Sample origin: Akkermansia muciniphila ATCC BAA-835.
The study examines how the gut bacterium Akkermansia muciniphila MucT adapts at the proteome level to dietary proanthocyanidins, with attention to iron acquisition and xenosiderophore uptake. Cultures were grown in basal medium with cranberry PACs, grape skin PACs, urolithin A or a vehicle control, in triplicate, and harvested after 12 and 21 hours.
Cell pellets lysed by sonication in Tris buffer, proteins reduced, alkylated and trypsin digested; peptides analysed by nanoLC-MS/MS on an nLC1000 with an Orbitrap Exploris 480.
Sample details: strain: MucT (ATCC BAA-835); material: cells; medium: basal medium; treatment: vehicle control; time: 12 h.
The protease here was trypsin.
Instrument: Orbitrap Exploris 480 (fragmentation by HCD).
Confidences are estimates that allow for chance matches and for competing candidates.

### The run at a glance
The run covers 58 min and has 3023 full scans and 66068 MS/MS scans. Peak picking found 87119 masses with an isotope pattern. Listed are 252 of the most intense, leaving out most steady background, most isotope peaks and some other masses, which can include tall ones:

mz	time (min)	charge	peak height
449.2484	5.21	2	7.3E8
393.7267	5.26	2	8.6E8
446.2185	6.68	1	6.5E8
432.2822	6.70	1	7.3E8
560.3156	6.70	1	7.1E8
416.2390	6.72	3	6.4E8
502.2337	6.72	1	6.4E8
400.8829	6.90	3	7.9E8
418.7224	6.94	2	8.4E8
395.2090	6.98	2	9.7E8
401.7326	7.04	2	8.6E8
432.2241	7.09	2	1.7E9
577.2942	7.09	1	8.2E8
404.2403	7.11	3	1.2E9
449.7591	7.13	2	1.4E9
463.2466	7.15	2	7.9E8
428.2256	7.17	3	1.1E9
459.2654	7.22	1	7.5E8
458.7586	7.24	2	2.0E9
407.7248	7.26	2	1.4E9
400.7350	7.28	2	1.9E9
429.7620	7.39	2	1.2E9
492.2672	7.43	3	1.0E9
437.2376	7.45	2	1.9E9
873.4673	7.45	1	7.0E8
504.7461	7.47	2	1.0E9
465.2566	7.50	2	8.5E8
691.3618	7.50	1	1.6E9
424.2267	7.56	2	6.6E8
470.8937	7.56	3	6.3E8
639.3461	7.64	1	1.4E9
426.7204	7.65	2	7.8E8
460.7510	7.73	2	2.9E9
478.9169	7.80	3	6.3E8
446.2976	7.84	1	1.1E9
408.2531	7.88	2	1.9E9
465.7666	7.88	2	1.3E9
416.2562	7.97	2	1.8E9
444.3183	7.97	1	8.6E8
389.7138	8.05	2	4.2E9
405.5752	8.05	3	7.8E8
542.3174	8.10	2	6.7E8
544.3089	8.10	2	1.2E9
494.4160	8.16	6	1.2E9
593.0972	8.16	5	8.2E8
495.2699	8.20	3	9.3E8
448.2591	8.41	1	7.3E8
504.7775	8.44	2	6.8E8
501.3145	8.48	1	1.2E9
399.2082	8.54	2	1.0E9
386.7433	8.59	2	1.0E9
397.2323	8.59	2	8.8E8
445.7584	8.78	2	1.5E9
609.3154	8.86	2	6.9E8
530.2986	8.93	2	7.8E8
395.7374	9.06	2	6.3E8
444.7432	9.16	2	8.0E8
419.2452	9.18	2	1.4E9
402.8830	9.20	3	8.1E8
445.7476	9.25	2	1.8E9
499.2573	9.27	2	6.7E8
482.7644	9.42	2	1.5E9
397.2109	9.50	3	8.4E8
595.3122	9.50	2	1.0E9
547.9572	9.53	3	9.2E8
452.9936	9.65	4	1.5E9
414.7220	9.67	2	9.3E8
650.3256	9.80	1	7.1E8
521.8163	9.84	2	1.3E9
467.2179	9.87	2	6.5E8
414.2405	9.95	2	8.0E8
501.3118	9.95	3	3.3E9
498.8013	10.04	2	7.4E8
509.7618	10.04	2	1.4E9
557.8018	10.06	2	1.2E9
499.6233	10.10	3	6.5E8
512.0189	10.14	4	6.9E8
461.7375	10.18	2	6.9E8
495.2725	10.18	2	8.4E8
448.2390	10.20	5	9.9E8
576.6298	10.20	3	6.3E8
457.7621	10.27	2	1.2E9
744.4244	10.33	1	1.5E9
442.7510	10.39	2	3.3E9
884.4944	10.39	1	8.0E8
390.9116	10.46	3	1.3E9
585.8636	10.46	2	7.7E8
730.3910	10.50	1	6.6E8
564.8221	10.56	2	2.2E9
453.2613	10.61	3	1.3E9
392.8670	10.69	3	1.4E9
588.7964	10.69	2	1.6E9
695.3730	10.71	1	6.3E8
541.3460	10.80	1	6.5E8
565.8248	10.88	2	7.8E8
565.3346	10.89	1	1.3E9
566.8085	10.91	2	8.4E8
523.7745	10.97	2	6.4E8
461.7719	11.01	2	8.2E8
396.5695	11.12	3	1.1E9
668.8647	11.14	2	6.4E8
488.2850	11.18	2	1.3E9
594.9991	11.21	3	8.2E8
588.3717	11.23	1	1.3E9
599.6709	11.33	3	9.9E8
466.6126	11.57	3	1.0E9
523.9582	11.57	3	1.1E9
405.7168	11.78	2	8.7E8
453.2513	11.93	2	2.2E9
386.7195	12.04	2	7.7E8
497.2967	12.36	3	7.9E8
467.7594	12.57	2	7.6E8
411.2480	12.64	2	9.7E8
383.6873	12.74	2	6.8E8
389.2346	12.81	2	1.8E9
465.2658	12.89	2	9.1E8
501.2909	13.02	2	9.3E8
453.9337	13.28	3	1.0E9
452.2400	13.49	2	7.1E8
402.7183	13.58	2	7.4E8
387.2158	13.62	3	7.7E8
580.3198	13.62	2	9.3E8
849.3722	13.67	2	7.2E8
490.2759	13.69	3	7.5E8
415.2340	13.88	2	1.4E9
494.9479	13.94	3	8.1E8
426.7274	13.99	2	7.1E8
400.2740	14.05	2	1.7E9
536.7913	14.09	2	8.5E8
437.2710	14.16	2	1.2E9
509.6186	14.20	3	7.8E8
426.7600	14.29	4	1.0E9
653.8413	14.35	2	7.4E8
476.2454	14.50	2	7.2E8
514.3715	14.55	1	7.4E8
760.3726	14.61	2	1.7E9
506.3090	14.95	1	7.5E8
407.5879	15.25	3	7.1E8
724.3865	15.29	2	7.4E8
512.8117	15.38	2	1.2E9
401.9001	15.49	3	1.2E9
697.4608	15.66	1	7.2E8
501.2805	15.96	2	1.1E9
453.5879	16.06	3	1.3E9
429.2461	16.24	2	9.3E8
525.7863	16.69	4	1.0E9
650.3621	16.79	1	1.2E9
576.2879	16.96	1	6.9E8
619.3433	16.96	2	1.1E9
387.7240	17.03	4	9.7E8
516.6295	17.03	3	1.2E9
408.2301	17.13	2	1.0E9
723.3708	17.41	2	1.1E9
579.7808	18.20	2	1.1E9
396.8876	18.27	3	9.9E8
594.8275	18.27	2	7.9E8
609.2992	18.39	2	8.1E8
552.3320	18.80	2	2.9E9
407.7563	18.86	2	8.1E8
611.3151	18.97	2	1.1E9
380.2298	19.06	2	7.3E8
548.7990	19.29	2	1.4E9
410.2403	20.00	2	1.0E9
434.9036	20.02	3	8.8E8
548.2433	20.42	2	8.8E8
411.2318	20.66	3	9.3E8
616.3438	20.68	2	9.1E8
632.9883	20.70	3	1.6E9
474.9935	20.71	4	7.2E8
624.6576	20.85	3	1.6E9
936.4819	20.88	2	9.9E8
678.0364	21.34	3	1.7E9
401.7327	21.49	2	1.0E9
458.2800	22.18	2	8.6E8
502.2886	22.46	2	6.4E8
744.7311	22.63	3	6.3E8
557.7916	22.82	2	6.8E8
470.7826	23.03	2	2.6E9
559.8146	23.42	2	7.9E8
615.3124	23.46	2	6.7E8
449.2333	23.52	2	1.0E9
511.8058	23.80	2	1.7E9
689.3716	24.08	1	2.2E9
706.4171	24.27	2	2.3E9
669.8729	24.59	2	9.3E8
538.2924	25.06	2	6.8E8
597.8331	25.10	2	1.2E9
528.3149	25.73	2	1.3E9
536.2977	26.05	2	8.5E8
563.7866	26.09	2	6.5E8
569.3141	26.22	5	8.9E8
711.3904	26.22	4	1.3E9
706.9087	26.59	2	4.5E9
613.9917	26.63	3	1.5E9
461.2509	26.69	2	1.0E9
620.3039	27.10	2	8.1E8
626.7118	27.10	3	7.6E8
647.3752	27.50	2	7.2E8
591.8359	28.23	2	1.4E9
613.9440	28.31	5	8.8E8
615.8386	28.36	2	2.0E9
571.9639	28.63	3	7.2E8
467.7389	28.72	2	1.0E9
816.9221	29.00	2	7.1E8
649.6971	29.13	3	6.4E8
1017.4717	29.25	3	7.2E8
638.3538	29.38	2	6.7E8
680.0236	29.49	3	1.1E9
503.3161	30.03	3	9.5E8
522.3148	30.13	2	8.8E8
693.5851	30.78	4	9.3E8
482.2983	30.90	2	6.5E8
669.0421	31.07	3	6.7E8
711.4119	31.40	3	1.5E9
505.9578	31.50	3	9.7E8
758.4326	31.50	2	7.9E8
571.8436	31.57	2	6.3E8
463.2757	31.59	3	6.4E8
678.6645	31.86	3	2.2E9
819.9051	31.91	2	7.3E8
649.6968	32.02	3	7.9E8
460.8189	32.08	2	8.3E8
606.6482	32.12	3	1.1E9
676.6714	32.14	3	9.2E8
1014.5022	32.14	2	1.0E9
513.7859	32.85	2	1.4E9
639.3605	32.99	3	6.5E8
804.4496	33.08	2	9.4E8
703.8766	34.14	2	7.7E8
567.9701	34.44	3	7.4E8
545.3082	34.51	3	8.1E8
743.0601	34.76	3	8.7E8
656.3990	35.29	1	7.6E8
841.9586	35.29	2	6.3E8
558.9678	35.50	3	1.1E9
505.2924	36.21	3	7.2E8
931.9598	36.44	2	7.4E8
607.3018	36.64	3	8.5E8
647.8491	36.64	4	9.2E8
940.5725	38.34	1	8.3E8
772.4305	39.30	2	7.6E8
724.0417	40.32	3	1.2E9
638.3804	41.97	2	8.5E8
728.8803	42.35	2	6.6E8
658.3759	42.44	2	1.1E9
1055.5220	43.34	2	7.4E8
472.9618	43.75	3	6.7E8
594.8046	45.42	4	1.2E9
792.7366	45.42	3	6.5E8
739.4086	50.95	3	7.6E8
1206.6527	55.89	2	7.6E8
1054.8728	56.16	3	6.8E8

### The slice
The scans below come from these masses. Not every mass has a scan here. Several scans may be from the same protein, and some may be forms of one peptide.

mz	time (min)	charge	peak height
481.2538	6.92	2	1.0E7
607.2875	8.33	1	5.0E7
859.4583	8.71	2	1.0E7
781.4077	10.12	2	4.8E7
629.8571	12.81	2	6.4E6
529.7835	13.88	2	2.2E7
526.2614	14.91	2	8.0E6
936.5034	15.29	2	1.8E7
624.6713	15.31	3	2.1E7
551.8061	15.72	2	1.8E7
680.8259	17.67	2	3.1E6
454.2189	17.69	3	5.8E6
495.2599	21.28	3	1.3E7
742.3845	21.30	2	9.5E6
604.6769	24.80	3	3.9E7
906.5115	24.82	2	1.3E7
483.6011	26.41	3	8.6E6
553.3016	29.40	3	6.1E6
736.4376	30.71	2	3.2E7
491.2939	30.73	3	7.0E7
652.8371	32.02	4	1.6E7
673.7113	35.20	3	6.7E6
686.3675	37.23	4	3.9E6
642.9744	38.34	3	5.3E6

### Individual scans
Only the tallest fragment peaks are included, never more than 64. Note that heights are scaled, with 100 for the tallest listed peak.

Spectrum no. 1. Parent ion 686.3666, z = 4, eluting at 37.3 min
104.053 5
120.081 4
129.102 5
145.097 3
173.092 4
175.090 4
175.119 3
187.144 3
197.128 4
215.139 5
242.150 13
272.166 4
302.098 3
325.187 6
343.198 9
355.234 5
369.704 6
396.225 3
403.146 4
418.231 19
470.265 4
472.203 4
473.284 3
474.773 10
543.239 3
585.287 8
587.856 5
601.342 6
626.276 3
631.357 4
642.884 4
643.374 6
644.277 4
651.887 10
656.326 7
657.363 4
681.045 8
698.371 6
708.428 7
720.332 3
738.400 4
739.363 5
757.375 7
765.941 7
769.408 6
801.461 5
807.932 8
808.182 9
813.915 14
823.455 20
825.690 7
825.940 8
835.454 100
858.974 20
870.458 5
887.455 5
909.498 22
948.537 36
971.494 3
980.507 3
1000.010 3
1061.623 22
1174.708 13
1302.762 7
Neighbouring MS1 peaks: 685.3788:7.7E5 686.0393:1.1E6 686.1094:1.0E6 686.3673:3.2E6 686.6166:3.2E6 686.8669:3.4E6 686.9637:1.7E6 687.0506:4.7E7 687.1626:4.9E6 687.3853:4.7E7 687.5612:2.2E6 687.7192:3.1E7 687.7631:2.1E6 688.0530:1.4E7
ID: TRPYILGPAFPEEREEIVLNGWR, probability 0.90
Protein: Alanine racemase (Amuc_2011, B2UP50)
Assignments: imm F = 120.081 | y1 = 175.119 | b5 = 631.357 | b7 = 801.461 | y13(2+) = 813.915 | y14(2+) = 887.455 | y16(2+) = 971.494 | b17(2+) = 1000.010

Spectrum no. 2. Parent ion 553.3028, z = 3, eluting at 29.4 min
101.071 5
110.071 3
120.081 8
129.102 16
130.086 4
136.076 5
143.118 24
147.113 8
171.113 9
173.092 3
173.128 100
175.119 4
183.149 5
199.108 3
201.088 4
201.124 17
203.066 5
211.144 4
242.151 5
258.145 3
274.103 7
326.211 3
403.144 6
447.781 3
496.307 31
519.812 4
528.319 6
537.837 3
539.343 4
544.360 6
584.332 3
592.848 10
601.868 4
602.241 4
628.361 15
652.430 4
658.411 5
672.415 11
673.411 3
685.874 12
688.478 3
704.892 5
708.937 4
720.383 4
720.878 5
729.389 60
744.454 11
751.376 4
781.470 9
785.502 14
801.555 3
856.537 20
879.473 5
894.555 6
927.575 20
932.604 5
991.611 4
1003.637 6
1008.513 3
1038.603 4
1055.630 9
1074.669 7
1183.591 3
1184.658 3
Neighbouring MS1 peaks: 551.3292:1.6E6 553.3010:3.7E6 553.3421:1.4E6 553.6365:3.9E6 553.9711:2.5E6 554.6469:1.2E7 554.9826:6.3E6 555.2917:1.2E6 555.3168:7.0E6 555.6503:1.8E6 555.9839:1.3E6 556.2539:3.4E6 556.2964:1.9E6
ID: SLSDAEQAALQRLQK, probability 0.99
Protein: Uncharacterized protein (Amuc_0715, B2UQ17)
Assignments: imm Q = 101.071 | y1-H2O = 129.102 | y1-NH3 = 130.086 | y1 = 147.113 | AE-CO internal = 173.092 | a2 = 173.128 | AE internal = 201.088 | b2 = 201.124 | SD internal = 203.066 | y2-NH3 = 258.145 | SDA internal = 274.103 | SDAE internal = 403.144 | y9-NH3(2+) = 519.812 | y9(2+) = 528.319 | y4 = 544.360 | y10-NH3(2+) = 584.332 | y11(2+) = 628.361 | y5 = 672.415 | y12(2+) = 685.874 | y13-H2O(2+) = 720.383 | y13-NH3(2+) = 720.878 | y13(2+) = 729.389 | y6 = 785.502 | y7 = 856.537 | y8 = 927.575 | y9-NH3 = 1038.603 | y9 = 1055.630
Probable co-eluting peptide: GIATLQAAMLATKLKK (3+, m/z 553.34): b2 = 171.113 | b3 = 242.151 | y7 = 801.555 | y9 = 1003.637 | y10 = 1074.669

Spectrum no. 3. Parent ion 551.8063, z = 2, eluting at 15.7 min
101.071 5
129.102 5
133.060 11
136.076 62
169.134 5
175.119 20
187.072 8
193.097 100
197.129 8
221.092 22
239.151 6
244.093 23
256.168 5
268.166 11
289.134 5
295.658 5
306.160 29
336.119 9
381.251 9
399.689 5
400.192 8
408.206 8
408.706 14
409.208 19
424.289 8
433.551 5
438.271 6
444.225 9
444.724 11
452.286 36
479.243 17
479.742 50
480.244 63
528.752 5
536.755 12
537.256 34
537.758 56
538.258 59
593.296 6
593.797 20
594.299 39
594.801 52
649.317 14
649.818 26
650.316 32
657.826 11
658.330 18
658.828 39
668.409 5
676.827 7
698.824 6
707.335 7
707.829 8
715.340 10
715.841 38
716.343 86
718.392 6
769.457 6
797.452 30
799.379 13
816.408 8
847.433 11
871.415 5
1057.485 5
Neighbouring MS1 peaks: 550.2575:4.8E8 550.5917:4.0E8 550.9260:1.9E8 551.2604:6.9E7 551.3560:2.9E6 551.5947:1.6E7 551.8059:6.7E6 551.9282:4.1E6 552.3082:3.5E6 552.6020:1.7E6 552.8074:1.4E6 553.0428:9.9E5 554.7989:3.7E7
ID: VREVIAEMR, probability 0.90
Protein: Uncharacterized protein (Amuc_0715, B2UQ17)
Assignments: y1 = 175.119 | b2-NH3 = 239.151 | y2-NH3 = 289.134 | y2 = 306.160 | b6 = 668.409 | y6 = 718.392 | a7 = 769.457 | b7 = 797.452 | y7 = 847.433

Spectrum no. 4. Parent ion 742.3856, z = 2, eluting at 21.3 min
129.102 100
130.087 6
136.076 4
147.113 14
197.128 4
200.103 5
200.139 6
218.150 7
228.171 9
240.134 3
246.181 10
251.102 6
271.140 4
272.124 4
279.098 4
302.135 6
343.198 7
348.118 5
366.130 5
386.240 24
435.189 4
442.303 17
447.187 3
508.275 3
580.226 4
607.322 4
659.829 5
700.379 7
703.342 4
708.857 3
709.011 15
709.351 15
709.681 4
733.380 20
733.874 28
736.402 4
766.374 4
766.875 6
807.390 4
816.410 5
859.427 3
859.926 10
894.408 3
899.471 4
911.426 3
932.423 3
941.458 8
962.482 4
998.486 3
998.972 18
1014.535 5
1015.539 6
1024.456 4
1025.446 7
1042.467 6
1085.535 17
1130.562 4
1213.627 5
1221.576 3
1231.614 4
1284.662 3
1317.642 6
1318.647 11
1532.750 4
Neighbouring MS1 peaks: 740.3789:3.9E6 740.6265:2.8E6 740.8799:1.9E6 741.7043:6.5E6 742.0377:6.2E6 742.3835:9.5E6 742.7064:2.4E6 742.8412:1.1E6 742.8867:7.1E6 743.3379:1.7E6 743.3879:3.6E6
ID: QAAKGEYYMPVVK, probability 0.99
Protein: Alanine racemase (Amuc_2011, B2UP50)
Assignments: y1-H2O = 129.102 | y1-NH3 = 130.087 | imm Y = 136.076 | y1 = 147.113 | b2 = 200.103 | y2 = 246.181 | b3 = 271.140 | y4 = 442.303 | y10(2+) = 607.322 | p-H2O(2+) = 733.380 | p-NH3(2+) = 733.874 | y6 = 736.402 | b8-NH3 = 894.408 | y7 = 899.471 | b8 = 911.426 | b9-H2O = 1024.456 | b9-NH3 = 1025.446 | b9 = 1042.467 | y9 = 1085.535 | y10 = 1213.627 | y11 = 1284.662
Probable co-eluting peptide: VKDYSVDVSTDGEKWQPAAK (3+, m/z 741.70): y2 = 218.150 | b2 = 228.171 | b3 = 343.198 | y4 = 386.240 | y6 = 700.379 | b7 = 807.390 | y9 = 1014.535 | y12 = 1317.642

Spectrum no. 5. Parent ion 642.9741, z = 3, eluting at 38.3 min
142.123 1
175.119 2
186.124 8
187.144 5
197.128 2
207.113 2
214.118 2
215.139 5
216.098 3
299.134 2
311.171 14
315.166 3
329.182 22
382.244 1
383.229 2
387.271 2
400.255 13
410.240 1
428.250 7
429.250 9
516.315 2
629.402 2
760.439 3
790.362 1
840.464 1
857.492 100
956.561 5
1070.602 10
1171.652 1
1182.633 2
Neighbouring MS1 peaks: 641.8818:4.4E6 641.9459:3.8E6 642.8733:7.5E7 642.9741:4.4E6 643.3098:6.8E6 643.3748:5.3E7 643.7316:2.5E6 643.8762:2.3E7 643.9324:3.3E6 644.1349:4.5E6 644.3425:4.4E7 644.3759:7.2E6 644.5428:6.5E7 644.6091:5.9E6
ID: SFISTMEEAAHYNSLAR, probability 0.60
Protein: Alanine racemase (Amuc_2011, B2UP50), if the peptide is right
Assignments: y1 = 175.119 | a2 = 207.113 | y4-NH3 = 429.250 | y14(2+) = 790.362
Probable co-eluting peptide: LTNVPMLEVLR (2+, m/z 642.87): b2 = 215.139 | b3 = 329.182 | y3 = 387.271 | b4 = 428.250 | y4 = 516.315 | y5 = 629.402 | y6 = 760.439 | y7 = 857.492 | y8 = 956.561 | y9 = 1070.602 | y10 = 1171.652

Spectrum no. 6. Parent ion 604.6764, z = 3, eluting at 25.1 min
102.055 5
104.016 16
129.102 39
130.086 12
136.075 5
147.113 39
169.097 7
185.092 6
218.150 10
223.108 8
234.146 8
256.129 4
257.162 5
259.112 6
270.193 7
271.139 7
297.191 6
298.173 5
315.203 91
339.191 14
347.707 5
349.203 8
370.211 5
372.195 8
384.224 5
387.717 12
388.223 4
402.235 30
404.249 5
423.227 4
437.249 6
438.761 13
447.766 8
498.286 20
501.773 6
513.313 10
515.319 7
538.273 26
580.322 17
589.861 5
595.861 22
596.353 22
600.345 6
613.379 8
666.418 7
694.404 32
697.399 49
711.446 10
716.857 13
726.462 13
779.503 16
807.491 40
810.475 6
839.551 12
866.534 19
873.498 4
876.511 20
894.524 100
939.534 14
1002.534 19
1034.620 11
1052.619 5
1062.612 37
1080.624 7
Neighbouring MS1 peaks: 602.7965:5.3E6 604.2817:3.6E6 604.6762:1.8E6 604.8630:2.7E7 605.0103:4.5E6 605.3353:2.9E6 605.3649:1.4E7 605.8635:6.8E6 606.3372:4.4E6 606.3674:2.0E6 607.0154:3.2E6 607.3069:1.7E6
ID: APRPSAPPVELPSPAVAR, probability 0.99
Protein: Uncharacterized protein (Amuc_0715, B2UQ17)
Assignments: imm E = 102.055 | b2 = 169.097 | y5(2+) = 257.162 | b7(2+) = 339.191 | y7(2+) = 349.203 | b8(2+) = 387.717 | b9(2+) = 437.249 | b10(2+) = 501.773 | y5 = 513.313 | b6 = 580.322 | y6 = 600.345 | y7 = 697.399 | y8 = 810.475 | b9 = 873.498 | y9 = 939.534 | b10 = 1002.534
Probable co-eluting peptide: RLPMPVLSPAK (2+, m/z 604.86): y1 = 147.113 | y2 = 218.150 | b2 = 270.193 | y3 = 315.203 | y4 = 402.235 | b4 = 498.286 | y5 = 515.319 | b6 = 694.404 | b7 = 807.491 | b8 = 894.524 | y10 = 1052.619 | b10 = 1062.612

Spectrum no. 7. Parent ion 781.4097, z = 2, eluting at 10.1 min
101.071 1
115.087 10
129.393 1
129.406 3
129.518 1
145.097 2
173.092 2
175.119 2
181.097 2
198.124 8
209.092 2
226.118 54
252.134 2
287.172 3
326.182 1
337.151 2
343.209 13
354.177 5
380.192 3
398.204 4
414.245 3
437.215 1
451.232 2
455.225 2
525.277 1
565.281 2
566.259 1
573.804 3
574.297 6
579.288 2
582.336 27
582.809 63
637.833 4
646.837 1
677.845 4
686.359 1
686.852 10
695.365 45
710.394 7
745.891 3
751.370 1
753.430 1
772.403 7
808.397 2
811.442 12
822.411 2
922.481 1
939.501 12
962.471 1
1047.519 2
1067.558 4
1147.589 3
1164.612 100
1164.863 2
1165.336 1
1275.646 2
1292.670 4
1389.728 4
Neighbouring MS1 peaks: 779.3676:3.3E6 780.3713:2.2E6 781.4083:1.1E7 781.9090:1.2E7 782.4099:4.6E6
ID: ATPQPQQTQPAAPAR, probability 0.99
Protein: Uncharacterized protein (Amuc_0715, B2UQ17)
Assignments: imm Q = 101.071 | a2 = 145.097 | b2 = 173.092 | y1 = 175.119 | PQ-CO internal = 198.124 | PQ internal = 226.118 | b3-H2O = 252.134 | y3-NH3 = 326.182 | y3 = 343.209 | QPQ internal = 354.177 | b4-H2O = 380.192 | b4 = 398.204 | y4 = 414.245 | PQPQ internal = 451.232 | PQQT internal = 455.225 | y10-H2O(2+) = 525.277 | y11-H2O(2+) = 573.804 | y11-NH3(2+) = 574.297 | PQPQQ internal = 579.288 | y6 = 582.336 | y11(2+) = 582.809 | y12-H2O(2+) = 637.833 | y12(2+) = 646.837 | y13-H2O(2+) = 686.359 | y13-NH3(2+) = 686.852 | y13(2+) = 695.365 | y7 = 710.394 | y14(2+) = 745.891 | b7 = 751.370 | p-H2O(2+) = 772.403 | y8 = 811.442 | y9-NH3 = 922.481 | y9 = 939.501 | b9-H2O = 962.471 | y10 = 1067.558 | y11-NH3 = 1147.589 | y11 = 1164.612 | y12-NH3 = 1275.646 | y12 = 1292.670 | y13 = 1389.728

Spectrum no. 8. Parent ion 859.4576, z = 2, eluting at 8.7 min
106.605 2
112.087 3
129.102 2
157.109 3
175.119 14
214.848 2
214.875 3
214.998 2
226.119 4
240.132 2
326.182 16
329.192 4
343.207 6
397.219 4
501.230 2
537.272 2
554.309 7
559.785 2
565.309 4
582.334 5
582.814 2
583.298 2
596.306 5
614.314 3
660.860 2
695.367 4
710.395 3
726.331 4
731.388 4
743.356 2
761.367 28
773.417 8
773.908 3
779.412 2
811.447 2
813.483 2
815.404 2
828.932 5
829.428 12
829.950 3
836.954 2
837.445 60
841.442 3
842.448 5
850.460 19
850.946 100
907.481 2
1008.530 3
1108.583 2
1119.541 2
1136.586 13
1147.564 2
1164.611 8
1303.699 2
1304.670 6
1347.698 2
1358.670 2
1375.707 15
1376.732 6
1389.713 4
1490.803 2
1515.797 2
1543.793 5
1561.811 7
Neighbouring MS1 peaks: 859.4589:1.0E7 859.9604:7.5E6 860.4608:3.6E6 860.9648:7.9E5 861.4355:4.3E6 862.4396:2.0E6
Against scan 7, this peptide measures about 156.10 Da heavier. Recurring here: scan 7's y3, y6, y7, y8, y11, y11(2+), y13 and y13(2+). Shifted by that mass: that scan's b2 to 329.192 (b3 here), b4 to 554.309 (b5 here), b7 to 907.481 (b8 here).
ID: RATPQPQQTQPAAPAR, probability 0.99
Protein: Uncharacterized protein (Amuc_0715, B2UQ17)
Assignments: imm R-NH3 = 112.087 | y1-H2O = 157.109 | y1 = 175.119 | PQ internal = 226.119 | PAA internal = 240.132 | y3-NH3 = 326.182 | b3 = 329.192 | y3 = 343.207 | y4-NH3 = 397.219 | b5-NH3 = 537.272 | b5 = 554.309 | b10-H2O(2+) = 559.785 | y6-NH3 = 565.309 | y6 = 582.334 | y11(2+) = 582.814 | y13(2+) = 695.367 | y7 = 710.395 | b7 = 779.412 | y8 = 811.447 | p-H2O(2+) = 850.460 | p-NH3(2+) = 850.946 | b8 = 907.481 | b9 = 1008.530 | a10 = 1108.583 | b10-NH3 = 1119.541 | b10 = 1136.586 | y11-NH3 = 1147.564 | y11 = 1164.611 | b12 = 1304.670 | b13-NH3 = 1358.670 | b13 = 1375.707 | y13 = 1389.713 | a15 = 1515.797 | b15 = 1543.793 | y15 = 1561.811

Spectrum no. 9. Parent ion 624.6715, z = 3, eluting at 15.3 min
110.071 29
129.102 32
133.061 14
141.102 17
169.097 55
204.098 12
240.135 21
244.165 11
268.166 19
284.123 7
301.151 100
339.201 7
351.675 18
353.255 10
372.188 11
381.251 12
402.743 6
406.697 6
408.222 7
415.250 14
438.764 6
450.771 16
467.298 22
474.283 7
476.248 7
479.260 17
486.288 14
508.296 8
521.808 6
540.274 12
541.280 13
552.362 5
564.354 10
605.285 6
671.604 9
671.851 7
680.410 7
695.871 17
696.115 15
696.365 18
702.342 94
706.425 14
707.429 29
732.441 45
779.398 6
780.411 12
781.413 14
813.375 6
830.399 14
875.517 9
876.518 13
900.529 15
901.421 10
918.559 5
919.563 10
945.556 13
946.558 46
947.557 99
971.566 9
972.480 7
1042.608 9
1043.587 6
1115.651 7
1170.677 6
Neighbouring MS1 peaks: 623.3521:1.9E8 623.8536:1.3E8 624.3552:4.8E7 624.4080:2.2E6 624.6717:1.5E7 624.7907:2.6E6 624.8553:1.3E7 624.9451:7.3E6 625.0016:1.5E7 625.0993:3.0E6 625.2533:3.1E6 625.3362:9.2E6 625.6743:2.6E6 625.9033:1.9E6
ID: KPQPIPAPAAAQPEETAR, probability 0.99
Protein: Uncharacterized protein (Amuc_0715, B2UQ17)
Assignments: b3-NH3(2+) = 169.097 | APA internal = 240.135 | QPI internal = 339.201 | y6(2+) = 351.675 | y7-H2O(2+) = 406.697 | PAPAA internal = 408.222 | b8(2+) = 415.250 | b9(2+) = 450.771 | y4 = 476.248 | PAPAAA internal = 479.260 | b10(2+) = 486.288 | b11(2+) = 521.808 | b5 = 564.354 | y5 = 605.285 | y6 = 702.342 | b7 = 732.441 | y7-NH3 = 813.375 | y7 = 830.399 | b9 = 900.529 | b10 = 971.566 | y9 = 972.480 | b11 = 1042.608 | b12 = 1170.677

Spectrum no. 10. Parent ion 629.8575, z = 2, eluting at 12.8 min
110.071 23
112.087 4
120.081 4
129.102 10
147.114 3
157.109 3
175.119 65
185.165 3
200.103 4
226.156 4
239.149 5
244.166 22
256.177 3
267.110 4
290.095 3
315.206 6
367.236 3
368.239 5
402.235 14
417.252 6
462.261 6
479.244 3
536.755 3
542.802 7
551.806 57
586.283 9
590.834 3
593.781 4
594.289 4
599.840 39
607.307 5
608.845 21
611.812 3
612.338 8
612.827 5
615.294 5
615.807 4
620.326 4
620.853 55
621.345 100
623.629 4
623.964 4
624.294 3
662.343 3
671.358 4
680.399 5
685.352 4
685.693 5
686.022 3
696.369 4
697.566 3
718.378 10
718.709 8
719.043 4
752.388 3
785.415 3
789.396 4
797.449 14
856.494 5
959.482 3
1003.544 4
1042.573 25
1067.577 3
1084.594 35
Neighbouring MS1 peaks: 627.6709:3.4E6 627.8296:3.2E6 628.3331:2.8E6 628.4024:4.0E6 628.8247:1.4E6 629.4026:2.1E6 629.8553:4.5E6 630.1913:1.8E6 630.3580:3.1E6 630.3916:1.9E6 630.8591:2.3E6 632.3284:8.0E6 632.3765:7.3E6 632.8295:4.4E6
Against scan 3, the neutral mass is about 156.10 Da heavier. Recurring here: scan 3's b7 and y1. Moved by the same mass: scan 3's y2 to 462.261 (y3 here), y7 to 1003.544 (y8 here).
ID: VREVIAEMRR, probability 0.80
Protein: Uncharacterized protein (Amuc_0715, B2UQ17), if the peptide is right
Assignments: imm R-NH3 = 112.087 | y1-H2O = 157.109 | y1 = 175.119 | b2-NH3 = 239.149 | b2 = 256.177 | y3 = 462.261 | b9(2+) = 542.802 | p-H2O(2+) = 620.853 | p-NH3(2+) = 621.345 | y5 = 662.343 | b7 = 797.449 | y7-H2O = 856.494 | y8 = 1003.544 | b9-NH3 = 1067.577 | b9 = 1084.594

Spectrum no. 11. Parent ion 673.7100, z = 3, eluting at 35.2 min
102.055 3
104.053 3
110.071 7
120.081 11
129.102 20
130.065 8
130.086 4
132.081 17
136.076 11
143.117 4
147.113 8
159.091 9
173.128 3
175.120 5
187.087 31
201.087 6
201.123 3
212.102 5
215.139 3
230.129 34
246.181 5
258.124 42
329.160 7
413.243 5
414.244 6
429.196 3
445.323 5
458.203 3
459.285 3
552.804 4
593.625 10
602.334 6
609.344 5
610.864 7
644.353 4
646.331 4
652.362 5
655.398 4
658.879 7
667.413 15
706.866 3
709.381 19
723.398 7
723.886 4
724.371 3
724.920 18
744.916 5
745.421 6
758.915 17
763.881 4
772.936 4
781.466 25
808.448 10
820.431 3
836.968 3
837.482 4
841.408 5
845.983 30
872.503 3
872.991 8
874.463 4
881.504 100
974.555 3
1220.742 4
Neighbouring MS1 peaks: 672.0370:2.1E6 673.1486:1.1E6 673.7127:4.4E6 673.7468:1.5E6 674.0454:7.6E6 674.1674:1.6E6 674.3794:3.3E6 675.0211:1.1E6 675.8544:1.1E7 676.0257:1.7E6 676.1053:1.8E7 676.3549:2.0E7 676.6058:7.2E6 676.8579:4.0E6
ID: AWAEIDLGAIRHNLNVVK, probability 0.99
Protein: Alanine racemase (Amuc_2011, B2UP50)
Assignments: imm E = 102.055 | imm H = 110.071 | y1-H2O = 129.102 | y1-NH3 = 130.086 | y1 = 147.113 | imm W = 159.091 | y3(2+) = 173.128 | AE internal = 201.087 | a2 = 230.129 | y2 = 246.181 | b2 = 258.124 | b3 = 329.160 | AEID internal = 429.196 | b4 = 458.203 | y11(2+) = 610.864 | y12(2+) = 667.413 | b13(2+) = 724.371 | y13(2+) = 724.920 | y14(2+) = 781.466 | y15(2+) = 845.983 | y16-H2O(2+) = 872.503 | y16-NH3(2+) = 872.991 | y16(2+) = 881.504

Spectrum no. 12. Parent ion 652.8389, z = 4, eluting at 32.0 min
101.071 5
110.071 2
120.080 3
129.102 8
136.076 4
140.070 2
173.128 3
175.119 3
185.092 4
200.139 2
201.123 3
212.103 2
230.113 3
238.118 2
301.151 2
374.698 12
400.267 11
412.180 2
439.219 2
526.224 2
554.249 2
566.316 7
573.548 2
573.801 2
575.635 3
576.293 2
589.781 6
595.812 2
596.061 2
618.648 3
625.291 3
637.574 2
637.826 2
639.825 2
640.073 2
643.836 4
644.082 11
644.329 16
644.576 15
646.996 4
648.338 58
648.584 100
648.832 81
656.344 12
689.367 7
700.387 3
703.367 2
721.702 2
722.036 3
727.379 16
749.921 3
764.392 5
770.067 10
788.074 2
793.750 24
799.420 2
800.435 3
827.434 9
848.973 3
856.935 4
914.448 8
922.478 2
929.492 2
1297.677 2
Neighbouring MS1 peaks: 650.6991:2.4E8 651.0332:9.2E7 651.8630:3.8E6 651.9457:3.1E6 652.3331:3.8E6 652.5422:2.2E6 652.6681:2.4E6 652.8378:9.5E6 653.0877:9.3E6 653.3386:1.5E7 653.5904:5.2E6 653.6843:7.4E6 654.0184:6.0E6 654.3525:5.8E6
ID: QTAQNVLERYVKATEEARQSMR, probability 0.99
Protein: Uncharacterized protein (Amuc_0715, B2UQ17)
Assignments: a1 = 101.071 | imm Y = 136.076 | y1 = 175.119 | KA internal = 200.139 | b2-H2O = 212.103 | b2 = 230.113 | b3 = 301.151 | y6(2+) = 374.698 | b4-NH3 = 412.180 | y7(2+) = 439.219 | b5-NH3 = 526.224 | y14(3+) = 575.635 | y10(2+) = 589.781 | y15(3+) = 618.648 | b6-NH3 = 625.291 | p-H2O(4+) = 648.338 | p-NH3(4+) = 648.584 | p-NH3(4+) 13C = 648.832 | y16(3+) = 656.344 | y17(3+) = 689.367 | y12(2+) = 703.367 | y18(3+) = 727.379 | y19(3+) = 770.067 | y20(3+) = 793.750 | y21(3+) = 827.434

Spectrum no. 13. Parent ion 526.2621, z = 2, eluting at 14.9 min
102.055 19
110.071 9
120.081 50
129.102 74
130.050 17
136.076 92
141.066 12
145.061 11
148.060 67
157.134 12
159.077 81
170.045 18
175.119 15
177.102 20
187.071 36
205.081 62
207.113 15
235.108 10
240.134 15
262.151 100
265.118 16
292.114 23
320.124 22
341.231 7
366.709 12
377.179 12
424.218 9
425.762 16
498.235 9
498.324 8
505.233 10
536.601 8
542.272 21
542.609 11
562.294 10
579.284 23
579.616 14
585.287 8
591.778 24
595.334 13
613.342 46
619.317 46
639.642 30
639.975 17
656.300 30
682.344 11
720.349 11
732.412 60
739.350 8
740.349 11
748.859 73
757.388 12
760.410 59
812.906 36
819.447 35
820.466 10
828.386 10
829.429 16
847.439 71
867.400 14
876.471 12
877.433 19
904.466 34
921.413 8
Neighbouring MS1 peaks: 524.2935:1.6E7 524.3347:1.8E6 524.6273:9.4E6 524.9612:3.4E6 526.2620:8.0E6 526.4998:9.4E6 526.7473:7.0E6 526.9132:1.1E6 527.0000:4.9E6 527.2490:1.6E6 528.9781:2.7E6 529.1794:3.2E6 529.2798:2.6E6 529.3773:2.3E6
ID: ALRNASFSGE, probability 0.99
Protein: Uncharacterized protein (Amuc_0715, B2UQ17)
Assignments: imm E = 102.055 | imm F = 120.081 | y1-H2O = 130.050 | y1 = 148.060 | a2 = 157.134 | y2-H2O = 187.071 | y2 = 205.081 | y3 = 292.114 | b3 = 341.231 | b8(2+) = 424.218 | b6-H2O = 595.334 | b6 = 613.342 | a7 = 732.412 | b7 = 760.410 | a8 = 819.447 | b8-H2O = 829.429 | b8 = 847.439 | y8 = 867.400 | a9 = 876.471 | b9 = 904.466

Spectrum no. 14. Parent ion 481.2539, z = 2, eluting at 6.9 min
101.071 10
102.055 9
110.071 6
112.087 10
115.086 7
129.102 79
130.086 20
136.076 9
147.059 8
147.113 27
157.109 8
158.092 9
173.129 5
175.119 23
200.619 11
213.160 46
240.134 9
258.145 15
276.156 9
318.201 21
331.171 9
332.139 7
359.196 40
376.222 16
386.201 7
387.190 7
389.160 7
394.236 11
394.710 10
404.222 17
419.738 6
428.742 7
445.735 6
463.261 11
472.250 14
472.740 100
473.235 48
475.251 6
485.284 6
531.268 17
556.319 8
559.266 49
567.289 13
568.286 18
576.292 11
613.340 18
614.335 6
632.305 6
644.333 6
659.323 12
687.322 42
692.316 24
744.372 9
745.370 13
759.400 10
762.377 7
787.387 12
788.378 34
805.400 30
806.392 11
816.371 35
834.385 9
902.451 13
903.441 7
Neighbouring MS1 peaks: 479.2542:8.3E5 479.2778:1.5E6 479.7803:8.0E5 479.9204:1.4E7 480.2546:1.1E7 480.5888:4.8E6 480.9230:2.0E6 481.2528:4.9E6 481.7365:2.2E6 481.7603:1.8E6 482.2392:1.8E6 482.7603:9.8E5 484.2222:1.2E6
ID: RISQAGC[+71.0371]R, probability 0.90
Protein: Alanine racemase (Amuc_2011, B2UP50)
Assignments: imm Q = 101.071 | imm R-NH3 = 112.087 | y1-H2O = 157.109 | y1-NH3 = 158.092 | y1 = 175.119 | y2-NH3 = 332.139 | y3-NH3 = 389.160 | p-H2O(2+) = 472.250 | p-NH3(2+) = 472.740 | b4 = 485.284 | b5 = 556.319 | b6 = 613.340 | y6 = 692.316 | b7 = 787.387 | y7-NH3 = 788.378 | y7 = 805.400

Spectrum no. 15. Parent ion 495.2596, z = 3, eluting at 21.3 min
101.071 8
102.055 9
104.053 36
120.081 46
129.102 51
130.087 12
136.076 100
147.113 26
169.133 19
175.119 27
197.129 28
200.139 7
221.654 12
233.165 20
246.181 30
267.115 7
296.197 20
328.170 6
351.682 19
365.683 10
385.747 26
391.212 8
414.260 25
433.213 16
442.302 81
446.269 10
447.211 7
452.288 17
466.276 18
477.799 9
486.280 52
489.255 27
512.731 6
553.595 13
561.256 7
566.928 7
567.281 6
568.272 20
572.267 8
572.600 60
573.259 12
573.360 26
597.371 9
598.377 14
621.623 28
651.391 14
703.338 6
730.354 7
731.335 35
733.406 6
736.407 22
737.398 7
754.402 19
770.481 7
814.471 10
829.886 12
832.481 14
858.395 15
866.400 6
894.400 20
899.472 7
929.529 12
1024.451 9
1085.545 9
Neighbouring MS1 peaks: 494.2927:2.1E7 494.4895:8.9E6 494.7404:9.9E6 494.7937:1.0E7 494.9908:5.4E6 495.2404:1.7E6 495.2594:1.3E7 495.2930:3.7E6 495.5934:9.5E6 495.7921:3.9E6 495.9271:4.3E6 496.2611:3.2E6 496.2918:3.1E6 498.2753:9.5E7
The same neutral mass as scan 4, in a different charge state and at about the same time. Shared peaks include that scan's y1, y2, y4, y6 and y7.
ID: QAAKGEYYMPVVK, probability 0.99
Protein: Alanine racemase (Amuc_2011, B2UP50)
Assignments: a1 = 101.071 | imm E = 102.055 | imm M = 104.053 | y1-H2O = 129.102 | y1-NH3 = 130.087 | imm Y = 136.076 | y1 = 147.113 | PV-CO internal = 169.133 | PV internal = 197.129 | AK internal = 200.139 | y4(2+) = 221.654 | y2 = 246.181 | PVV internal = 296.197 | MPV internal = 328.170 | b7-H2O(2+) = 365.683 | y4 = 442.302 | b8-H2O(2+) = 447.211 | p-H2O(3+) = 489.255 | b9-H2O(2+) = 512.731 | b10-H2O(2+) = 561.256 | b6-NH3 = 568.272 | b7-H2O = 730.354 | b7-NH3 = 731.335 | y6 = 736.407 | b8-NH3 = 894.400 | y7 = 899.472 | b9-H2O = 1024.451

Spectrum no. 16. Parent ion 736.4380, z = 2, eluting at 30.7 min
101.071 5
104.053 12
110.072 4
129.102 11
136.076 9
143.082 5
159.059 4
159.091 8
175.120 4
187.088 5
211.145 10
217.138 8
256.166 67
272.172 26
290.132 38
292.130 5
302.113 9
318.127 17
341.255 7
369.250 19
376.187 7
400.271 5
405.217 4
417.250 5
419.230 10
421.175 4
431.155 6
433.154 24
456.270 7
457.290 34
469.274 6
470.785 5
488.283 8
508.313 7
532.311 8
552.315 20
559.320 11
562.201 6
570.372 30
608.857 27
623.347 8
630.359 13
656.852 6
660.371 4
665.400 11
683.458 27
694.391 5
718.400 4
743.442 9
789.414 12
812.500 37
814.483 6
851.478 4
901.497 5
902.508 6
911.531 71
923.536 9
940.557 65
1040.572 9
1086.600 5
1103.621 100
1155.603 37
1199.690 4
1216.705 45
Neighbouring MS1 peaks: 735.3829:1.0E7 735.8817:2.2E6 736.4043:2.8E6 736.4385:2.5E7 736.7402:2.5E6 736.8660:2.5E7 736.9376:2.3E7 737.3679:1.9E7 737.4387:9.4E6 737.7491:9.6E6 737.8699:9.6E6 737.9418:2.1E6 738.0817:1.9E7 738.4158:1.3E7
ID: AAILYQEILGKPR, probability 0.99
Protein: Uncharacterized protein (Amuc_0715, B2UQ17)
Assignments: imm Q = 101.071 | imm Y = 136.076 | b2 = 143.082 | y1 = 175.120 | b3 = 256.166 | y2 = 272.172 | YQ internal = 292.130 | a4 = 341.255 | b4 = 369.250 | y3 = 400.271 | LYQ internal = 405.217 | YQE internal = 421.175 | y4 = 457.290 | y8(2+) = 470.785 | b5 = 532.311 | y9(2+) = 552.315 | y5 = 570.372 | y10(2+) = 608.857 | b6 = 660.371 | y11(2+) = 665.400 | y6 = 683.458 | b7 = 789.414 | y7 = 812.500 | b8 = 902.508 | y8-NH3 = 923.536 | y8 = 940.557 | y9-NH3 = 1086.600 | y9 = 1103.621 | y10-NH3 = 1199.690 | y10 = 1216.705
Probable co-eluting peptide: MWDEPALAAAQAAK (2+, m/z 736.87): b2 = 318.127 | y4 = 417.250 | b3 = 433.154 | y5 = 488.283 | y6 = 559.320 | b4 = 562.201 | y7 = 630.359 | y8 = 743.442 | y9 = 814.483 | y10 = 911.531 | y11 = 1040.572 | y12 = 1155.603

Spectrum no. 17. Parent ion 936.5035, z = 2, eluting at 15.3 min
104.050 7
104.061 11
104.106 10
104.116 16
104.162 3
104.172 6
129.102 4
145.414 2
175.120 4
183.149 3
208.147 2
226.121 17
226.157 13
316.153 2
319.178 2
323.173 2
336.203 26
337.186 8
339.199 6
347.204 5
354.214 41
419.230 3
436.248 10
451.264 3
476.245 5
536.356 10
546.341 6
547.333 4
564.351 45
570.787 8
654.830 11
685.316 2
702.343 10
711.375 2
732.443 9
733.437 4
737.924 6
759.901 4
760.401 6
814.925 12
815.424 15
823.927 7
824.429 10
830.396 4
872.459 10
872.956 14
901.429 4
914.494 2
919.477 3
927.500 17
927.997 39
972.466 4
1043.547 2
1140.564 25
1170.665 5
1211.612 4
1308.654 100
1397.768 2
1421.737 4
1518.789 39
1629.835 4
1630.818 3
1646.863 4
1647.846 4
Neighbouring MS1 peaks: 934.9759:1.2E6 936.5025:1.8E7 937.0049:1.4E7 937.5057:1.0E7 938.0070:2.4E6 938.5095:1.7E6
Same neutral mass as scan 9, in a different charge state and at about the same time. Recurring here: that scan's b5, b7, b12, y4, y6, y7 and y9.
ID: KPQPIPAPAAAQPEETAR, probability 0.99
Protein: Uncharacterized protein (Amuc_0715, B2UQ17)
Assignments: y1 = 175.120 | b2-H2O = 208.147 | PQ internal = 226.121 | b2 = 226.157 | PQP internal = 323.173 | b3-H2O = 336.203 | b3-NH3 = 337.186 | y3 = 347.204 | b3 = 354.214 | b4 = 451.264 | y4 = 476.245 | a5 = 536.356 | b5-H2O = 546.341 | b5-NH3 = 547.333 | b5 = 564.351 | y11(2+) = 570.787 | y13(2+) = 654.830 | y6-NH3 = 685.316 | y6 = 702.343 | y14(2+) = 711.375 | b7 = 732.443 | y15(2+) = 759.901 | y15(2+) 13C = 760.401 | y16-H2O(2+) = 814.925 | y16-NH3(2+) = 815.424 | y16(2+) = 823.927 | y16(2+) 13C = 824.429 | y7 = 830.396 | y17(2+) = 872.459 | y17(2+) 13C = 872.956 | y8 = 901.429 | p-H2O(2+) = 927.500 | p-NH3(2+) = 927.997 | y9 = 972.466 | y11 = 1140.564 | b12 = 1170.665 | y12 = 1211.612 | y13 = 1308.654 | y14 = 1421.737 | y15 = 1518.789 | y16-NH3 = 1629.835 | y16 = 1646.863

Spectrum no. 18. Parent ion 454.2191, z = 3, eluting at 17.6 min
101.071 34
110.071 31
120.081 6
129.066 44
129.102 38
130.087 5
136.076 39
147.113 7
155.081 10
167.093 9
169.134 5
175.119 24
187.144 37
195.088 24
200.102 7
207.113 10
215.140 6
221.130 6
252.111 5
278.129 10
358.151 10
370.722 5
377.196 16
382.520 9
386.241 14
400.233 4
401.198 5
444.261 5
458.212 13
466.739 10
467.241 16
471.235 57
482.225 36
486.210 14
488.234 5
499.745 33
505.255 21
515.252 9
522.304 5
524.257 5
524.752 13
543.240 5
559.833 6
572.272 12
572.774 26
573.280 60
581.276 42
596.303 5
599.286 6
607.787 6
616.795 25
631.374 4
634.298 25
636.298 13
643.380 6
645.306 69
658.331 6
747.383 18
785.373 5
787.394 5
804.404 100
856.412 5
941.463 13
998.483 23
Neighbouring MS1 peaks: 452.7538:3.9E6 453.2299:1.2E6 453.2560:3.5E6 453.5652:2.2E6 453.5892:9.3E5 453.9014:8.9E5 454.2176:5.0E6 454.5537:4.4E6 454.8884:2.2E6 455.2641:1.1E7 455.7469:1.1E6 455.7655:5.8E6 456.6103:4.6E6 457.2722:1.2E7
ID: AGAYGHGLEQVCR, probability 0.99
Protein: Alanine racemase (Amuc_2011, B2UP50)
Assignments: a2 = 101.071 | imm H = 110.071 | b2 = 129.066 | imm Y = 136.076 | GH-CO internal = 167.093 | y1 = 175.119 | GH internal = 195.088 | b3 = 200.102 | GHG internal = 252.111 | y2 = 278.129 | YGH internal = 358.151 | y3 = 377.196 | y8(2+) = 471.235 | y4-NH3 = 488.234 | y9(2+) = 499.745 | y4 = 505.255 | y10-H2O(2+) = 572.272 | y10(2+) = 581.276 | y11-H2O(2+) = 607.787 | y11(2+) = 616.795 | y5 = 634.298 | y12-H2O(2+) = 636.298 | y12(2+) = 645.306 | y6 = 747.383 | y7 = 804.404 | y8 = 941.463 | y9 = 998.483

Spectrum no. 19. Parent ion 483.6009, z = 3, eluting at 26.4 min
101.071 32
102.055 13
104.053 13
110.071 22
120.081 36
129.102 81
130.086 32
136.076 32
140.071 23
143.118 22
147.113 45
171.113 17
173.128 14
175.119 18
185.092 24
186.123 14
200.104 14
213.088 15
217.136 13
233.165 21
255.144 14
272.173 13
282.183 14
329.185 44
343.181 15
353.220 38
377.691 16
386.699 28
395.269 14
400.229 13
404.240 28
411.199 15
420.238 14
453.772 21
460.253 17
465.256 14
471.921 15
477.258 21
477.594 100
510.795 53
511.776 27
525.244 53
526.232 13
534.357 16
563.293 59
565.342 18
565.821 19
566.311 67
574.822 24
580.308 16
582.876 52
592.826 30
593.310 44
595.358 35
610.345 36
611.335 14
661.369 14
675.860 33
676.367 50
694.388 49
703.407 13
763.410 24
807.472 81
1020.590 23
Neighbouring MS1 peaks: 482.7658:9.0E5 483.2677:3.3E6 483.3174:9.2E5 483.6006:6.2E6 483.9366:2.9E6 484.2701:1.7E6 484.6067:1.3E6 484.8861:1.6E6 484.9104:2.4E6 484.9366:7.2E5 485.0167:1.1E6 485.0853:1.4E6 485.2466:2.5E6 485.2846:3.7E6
ID: QTAQNVLERYVK, probability 0.99
Protein: Uncharacterized protein (Amuc_0715, B2UQ17)
Assignments: a1 = 101.071 | imm E = 102.055 | y1-H2O = 129.102 | y1-NH3 = 130.086 | imm Y = 136.076 | y1 = 147.113 | AQ internal = 200.104 | b2-NH3 = 213.088 | y6(2+) = 404.240 | b4-H2O = 411.199 | y7(2+) = 453.772 | p-H2O(3+) = 477.594 | y8(2+) = 510.795 | b9-H2O(2+) = 511.776 | b5-H2O = 525.244 | b5-NH3 = 526.232 | y4 = 565.342 | y9-H2O(2+) = 565.821 | y9-NH3(2+) = 566.311 | y9(2+) = 574.822 | b10-H2O(2+) = 593.310 | y10(2+) = 610.345 | y5 = 694.388 | y6 = 807.472 | y8 = 1020.590

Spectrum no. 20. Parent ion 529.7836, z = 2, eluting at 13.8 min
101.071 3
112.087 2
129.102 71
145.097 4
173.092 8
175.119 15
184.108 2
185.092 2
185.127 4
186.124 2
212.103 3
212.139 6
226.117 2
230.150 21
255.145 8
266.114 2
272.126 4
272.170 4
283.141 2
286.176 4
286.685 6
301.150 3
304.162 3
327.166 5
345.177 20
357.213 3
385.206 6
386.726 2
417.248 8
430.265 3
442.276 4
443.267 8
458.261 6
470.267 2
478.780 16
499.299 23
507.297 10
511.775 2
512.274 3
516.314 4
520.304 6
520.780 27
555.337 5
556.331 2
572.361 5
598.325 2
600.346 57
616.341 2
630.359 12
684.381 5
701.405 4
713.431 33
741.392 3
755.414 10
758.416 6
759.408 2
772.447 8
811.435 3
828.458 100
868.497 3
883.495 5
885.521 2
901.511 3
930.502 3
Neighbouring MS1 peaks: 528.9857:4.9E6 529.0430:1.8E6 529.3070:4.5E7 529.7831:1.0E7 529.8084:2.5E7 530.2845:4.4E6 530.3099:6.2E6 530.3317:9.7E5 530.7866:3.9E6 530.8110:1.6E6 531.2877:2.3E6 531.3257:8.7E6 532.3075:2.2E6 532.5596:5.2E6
Relative to scan 19, the neutral mass is about 390.23 Da lighter. Shifted by that mass: that scan's y4 to 175.119 (y1 here), y5 to 304.162 (y2 here), y6 to 417.248 (y3 here), y8 to 630.359 (y5 here).
ID: QTAQNVLER, probability 0.99
Protein: Uncharacterized protein (Amuc_0715, B2UQ17)
Assignments: a1 = 101.071 | imm R-NH3 = 112.087 | y1 = 175.119 | b2-H2O = 212.103 | b3-H2O = 283.141 | b3 = 301.150 | y2 = 304.162 | y3 = 417.248 | y4 = 516.314 | p-H2O(2+) = 520.780 | y5 = 630.359 | y6-NH3 = 741.392 | y6 = 758.416 | y7-H2O = 811.435 | y8 = 930.502
Probable co-eluting peptide: TKDITGGLPR (2+, m/z 529.30): b2 = 230.150 | y2 = 272.170 | b3 = 345.177 | y4 = 442.276 | b4 = 458.261 | y5 = 499.299 | y6 = 600.346 | y7 = 713.431 | y8 = 828.458 | b9 = 883.495

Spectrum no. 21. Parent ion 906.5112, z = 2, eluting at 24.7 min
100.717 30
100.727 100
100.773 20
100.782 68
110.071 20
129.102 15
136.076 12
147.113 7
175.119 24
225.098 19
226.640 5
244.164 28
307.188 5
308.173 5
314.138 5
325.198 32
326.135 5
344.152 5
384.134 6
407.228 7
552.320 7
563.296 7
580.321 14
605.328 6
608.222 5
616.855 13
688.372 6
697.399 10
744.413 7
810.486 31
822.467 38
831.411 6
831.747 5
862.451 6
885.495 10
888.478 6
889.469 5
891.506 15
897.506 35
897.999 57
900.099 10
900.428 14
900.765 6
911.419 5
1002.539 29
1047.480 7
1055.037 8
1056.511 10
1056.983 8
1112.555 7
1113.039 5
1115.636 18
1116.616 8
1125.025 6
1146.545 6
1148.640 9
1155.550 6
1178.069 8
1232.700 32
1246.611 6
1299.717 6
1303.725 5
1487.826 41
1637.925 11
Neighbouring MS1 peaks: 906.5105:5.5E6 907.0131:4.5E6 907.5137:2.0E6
Same neutral mass as scan 6, at another charge and at about the same time. The peaks in common include that scan's b6, b10, y7 and y8.
ID: APRPSAPPVELPSPAVAR, probability 0.90
Protein: Uncharacterized protein (Amuc_0715, B2UQ17)
Assignments: y1 = 175.119 | b3-H2O = 307.188 | b3-NH3 = 308.173 | b3 = 325.198 | b6-NH3 = 563.296 | b6 = 580.321 | y12(2+) = 616.855 | y7 = 697.399 | y15(2+) = 744.413 | y8 = 810.486 | y16(2+) = 822.467 | p-H2O(2+) = 897.506 | p-NH3(2+) = 897.999 | b10 = 1002.539 | b11 = 1115.636 | y12 = 1232.700 | b13 = 1299.717 | y13 = 1303.725 | y15 = 1487.826 | b17 = 1637.925

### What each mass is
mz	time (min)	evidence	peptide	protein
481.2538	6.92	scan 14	RISQAGC[+71.0371]R	Alanine racemase (B2UP50)
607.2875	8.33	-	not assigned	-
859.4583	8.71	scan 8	RATPQPQQTQPAAPAR	Uncharacterized protein (B2UQ17)
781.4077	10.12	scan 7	ATPQPQQTQPAAPAR	Uncharacterized protein (B2UQ17)
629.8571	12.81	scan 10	VREVIAEMRR (uncertain)	Uncharacterized protein (B2UQ17), if the peptide is right
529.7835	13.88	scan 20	QTAQNVLER	Uncharacterized protein (B2UQ17)
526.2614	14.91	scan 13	ALRNASFSGE	Uncharacterized protein (B2UQ17)
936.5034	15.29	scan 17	KPQPIPAPAAAQPEETAR	Uncharacterized protein (B2UQ17)
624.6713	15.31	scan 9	KPQPIPAPAAAQPEETAR	Uncharacterized protein (B2UQ17)
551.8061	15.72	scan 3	VREVIAEMR	Uncharacterized protein (B2UQ17)
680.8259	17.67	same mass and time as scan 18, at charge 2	AGAYGHGLEQVCR	Alanine racemase (B2UP50)
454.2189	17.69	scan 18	AGAYGHGLEQVCR	Alanine racemase (B2UP50)
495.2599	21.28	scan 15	QAAKGEYYMPVVK	Alanine racemase (B2UP50)
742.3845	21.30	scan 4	QAAKGEYYMPVVK	Alanine racemase (B2UP50)
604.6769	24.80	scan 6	APRPSAPPVELPSPAVAR	Uncharacterized protein (B2UQ17)
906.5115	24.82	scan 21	APRPSAPPVELPSPAVAR	Uncharacterized protein (B2UQ17)
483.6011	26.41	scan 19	QTAQNVLERYVK	Uncharacterized protein (B2UQ17)
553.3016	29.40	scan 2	SLSDAEQAALQRLQK	Uncharacterized protein (B2UQ17)
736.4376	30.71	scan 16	AAILYQEILGKPR	Uncharacterized protein (B2UQ17)
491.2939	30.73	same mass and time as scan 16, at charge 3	AAILYQEILGKPR	Uncharacterized protein (B2UQ17)
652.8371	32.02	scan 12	QTAQNVLERYVKATEEARQSMR	Uncharacterized protein (B2UQ17)
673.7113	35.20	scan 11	AWAEIDLGAIRHNLNVVK	Alanine racemase (B2UP50)
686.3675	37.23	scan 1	TRPYILGPAFPEEREEIVLNGWR	Alanine racemase (B2UP50)
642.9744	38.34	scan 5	SFISTMEEAAHYNSLAR (uncertain)	Alanine racemase (B2UP50), if the peptide is right

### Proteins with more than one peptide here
- Scans 1, 4, 11, 14, 15 and 18: 5 peptides of Alanine racemase (Amuc_2011, B2UP50). These scans cover residues 9-52 and 72-102 of its 368 residues. Scan 5 may belong here too.
- Scans 2, 3, 6, 7, 8, 9, 12, 13, 16, 17, 19, 20 and 21: 11 peptides of Uncharacterized protein (Amuc_0715, B2UQ17). These scans cover residues 60-157 and 191-213 of its 213 residues. Scan 10 may belong here too.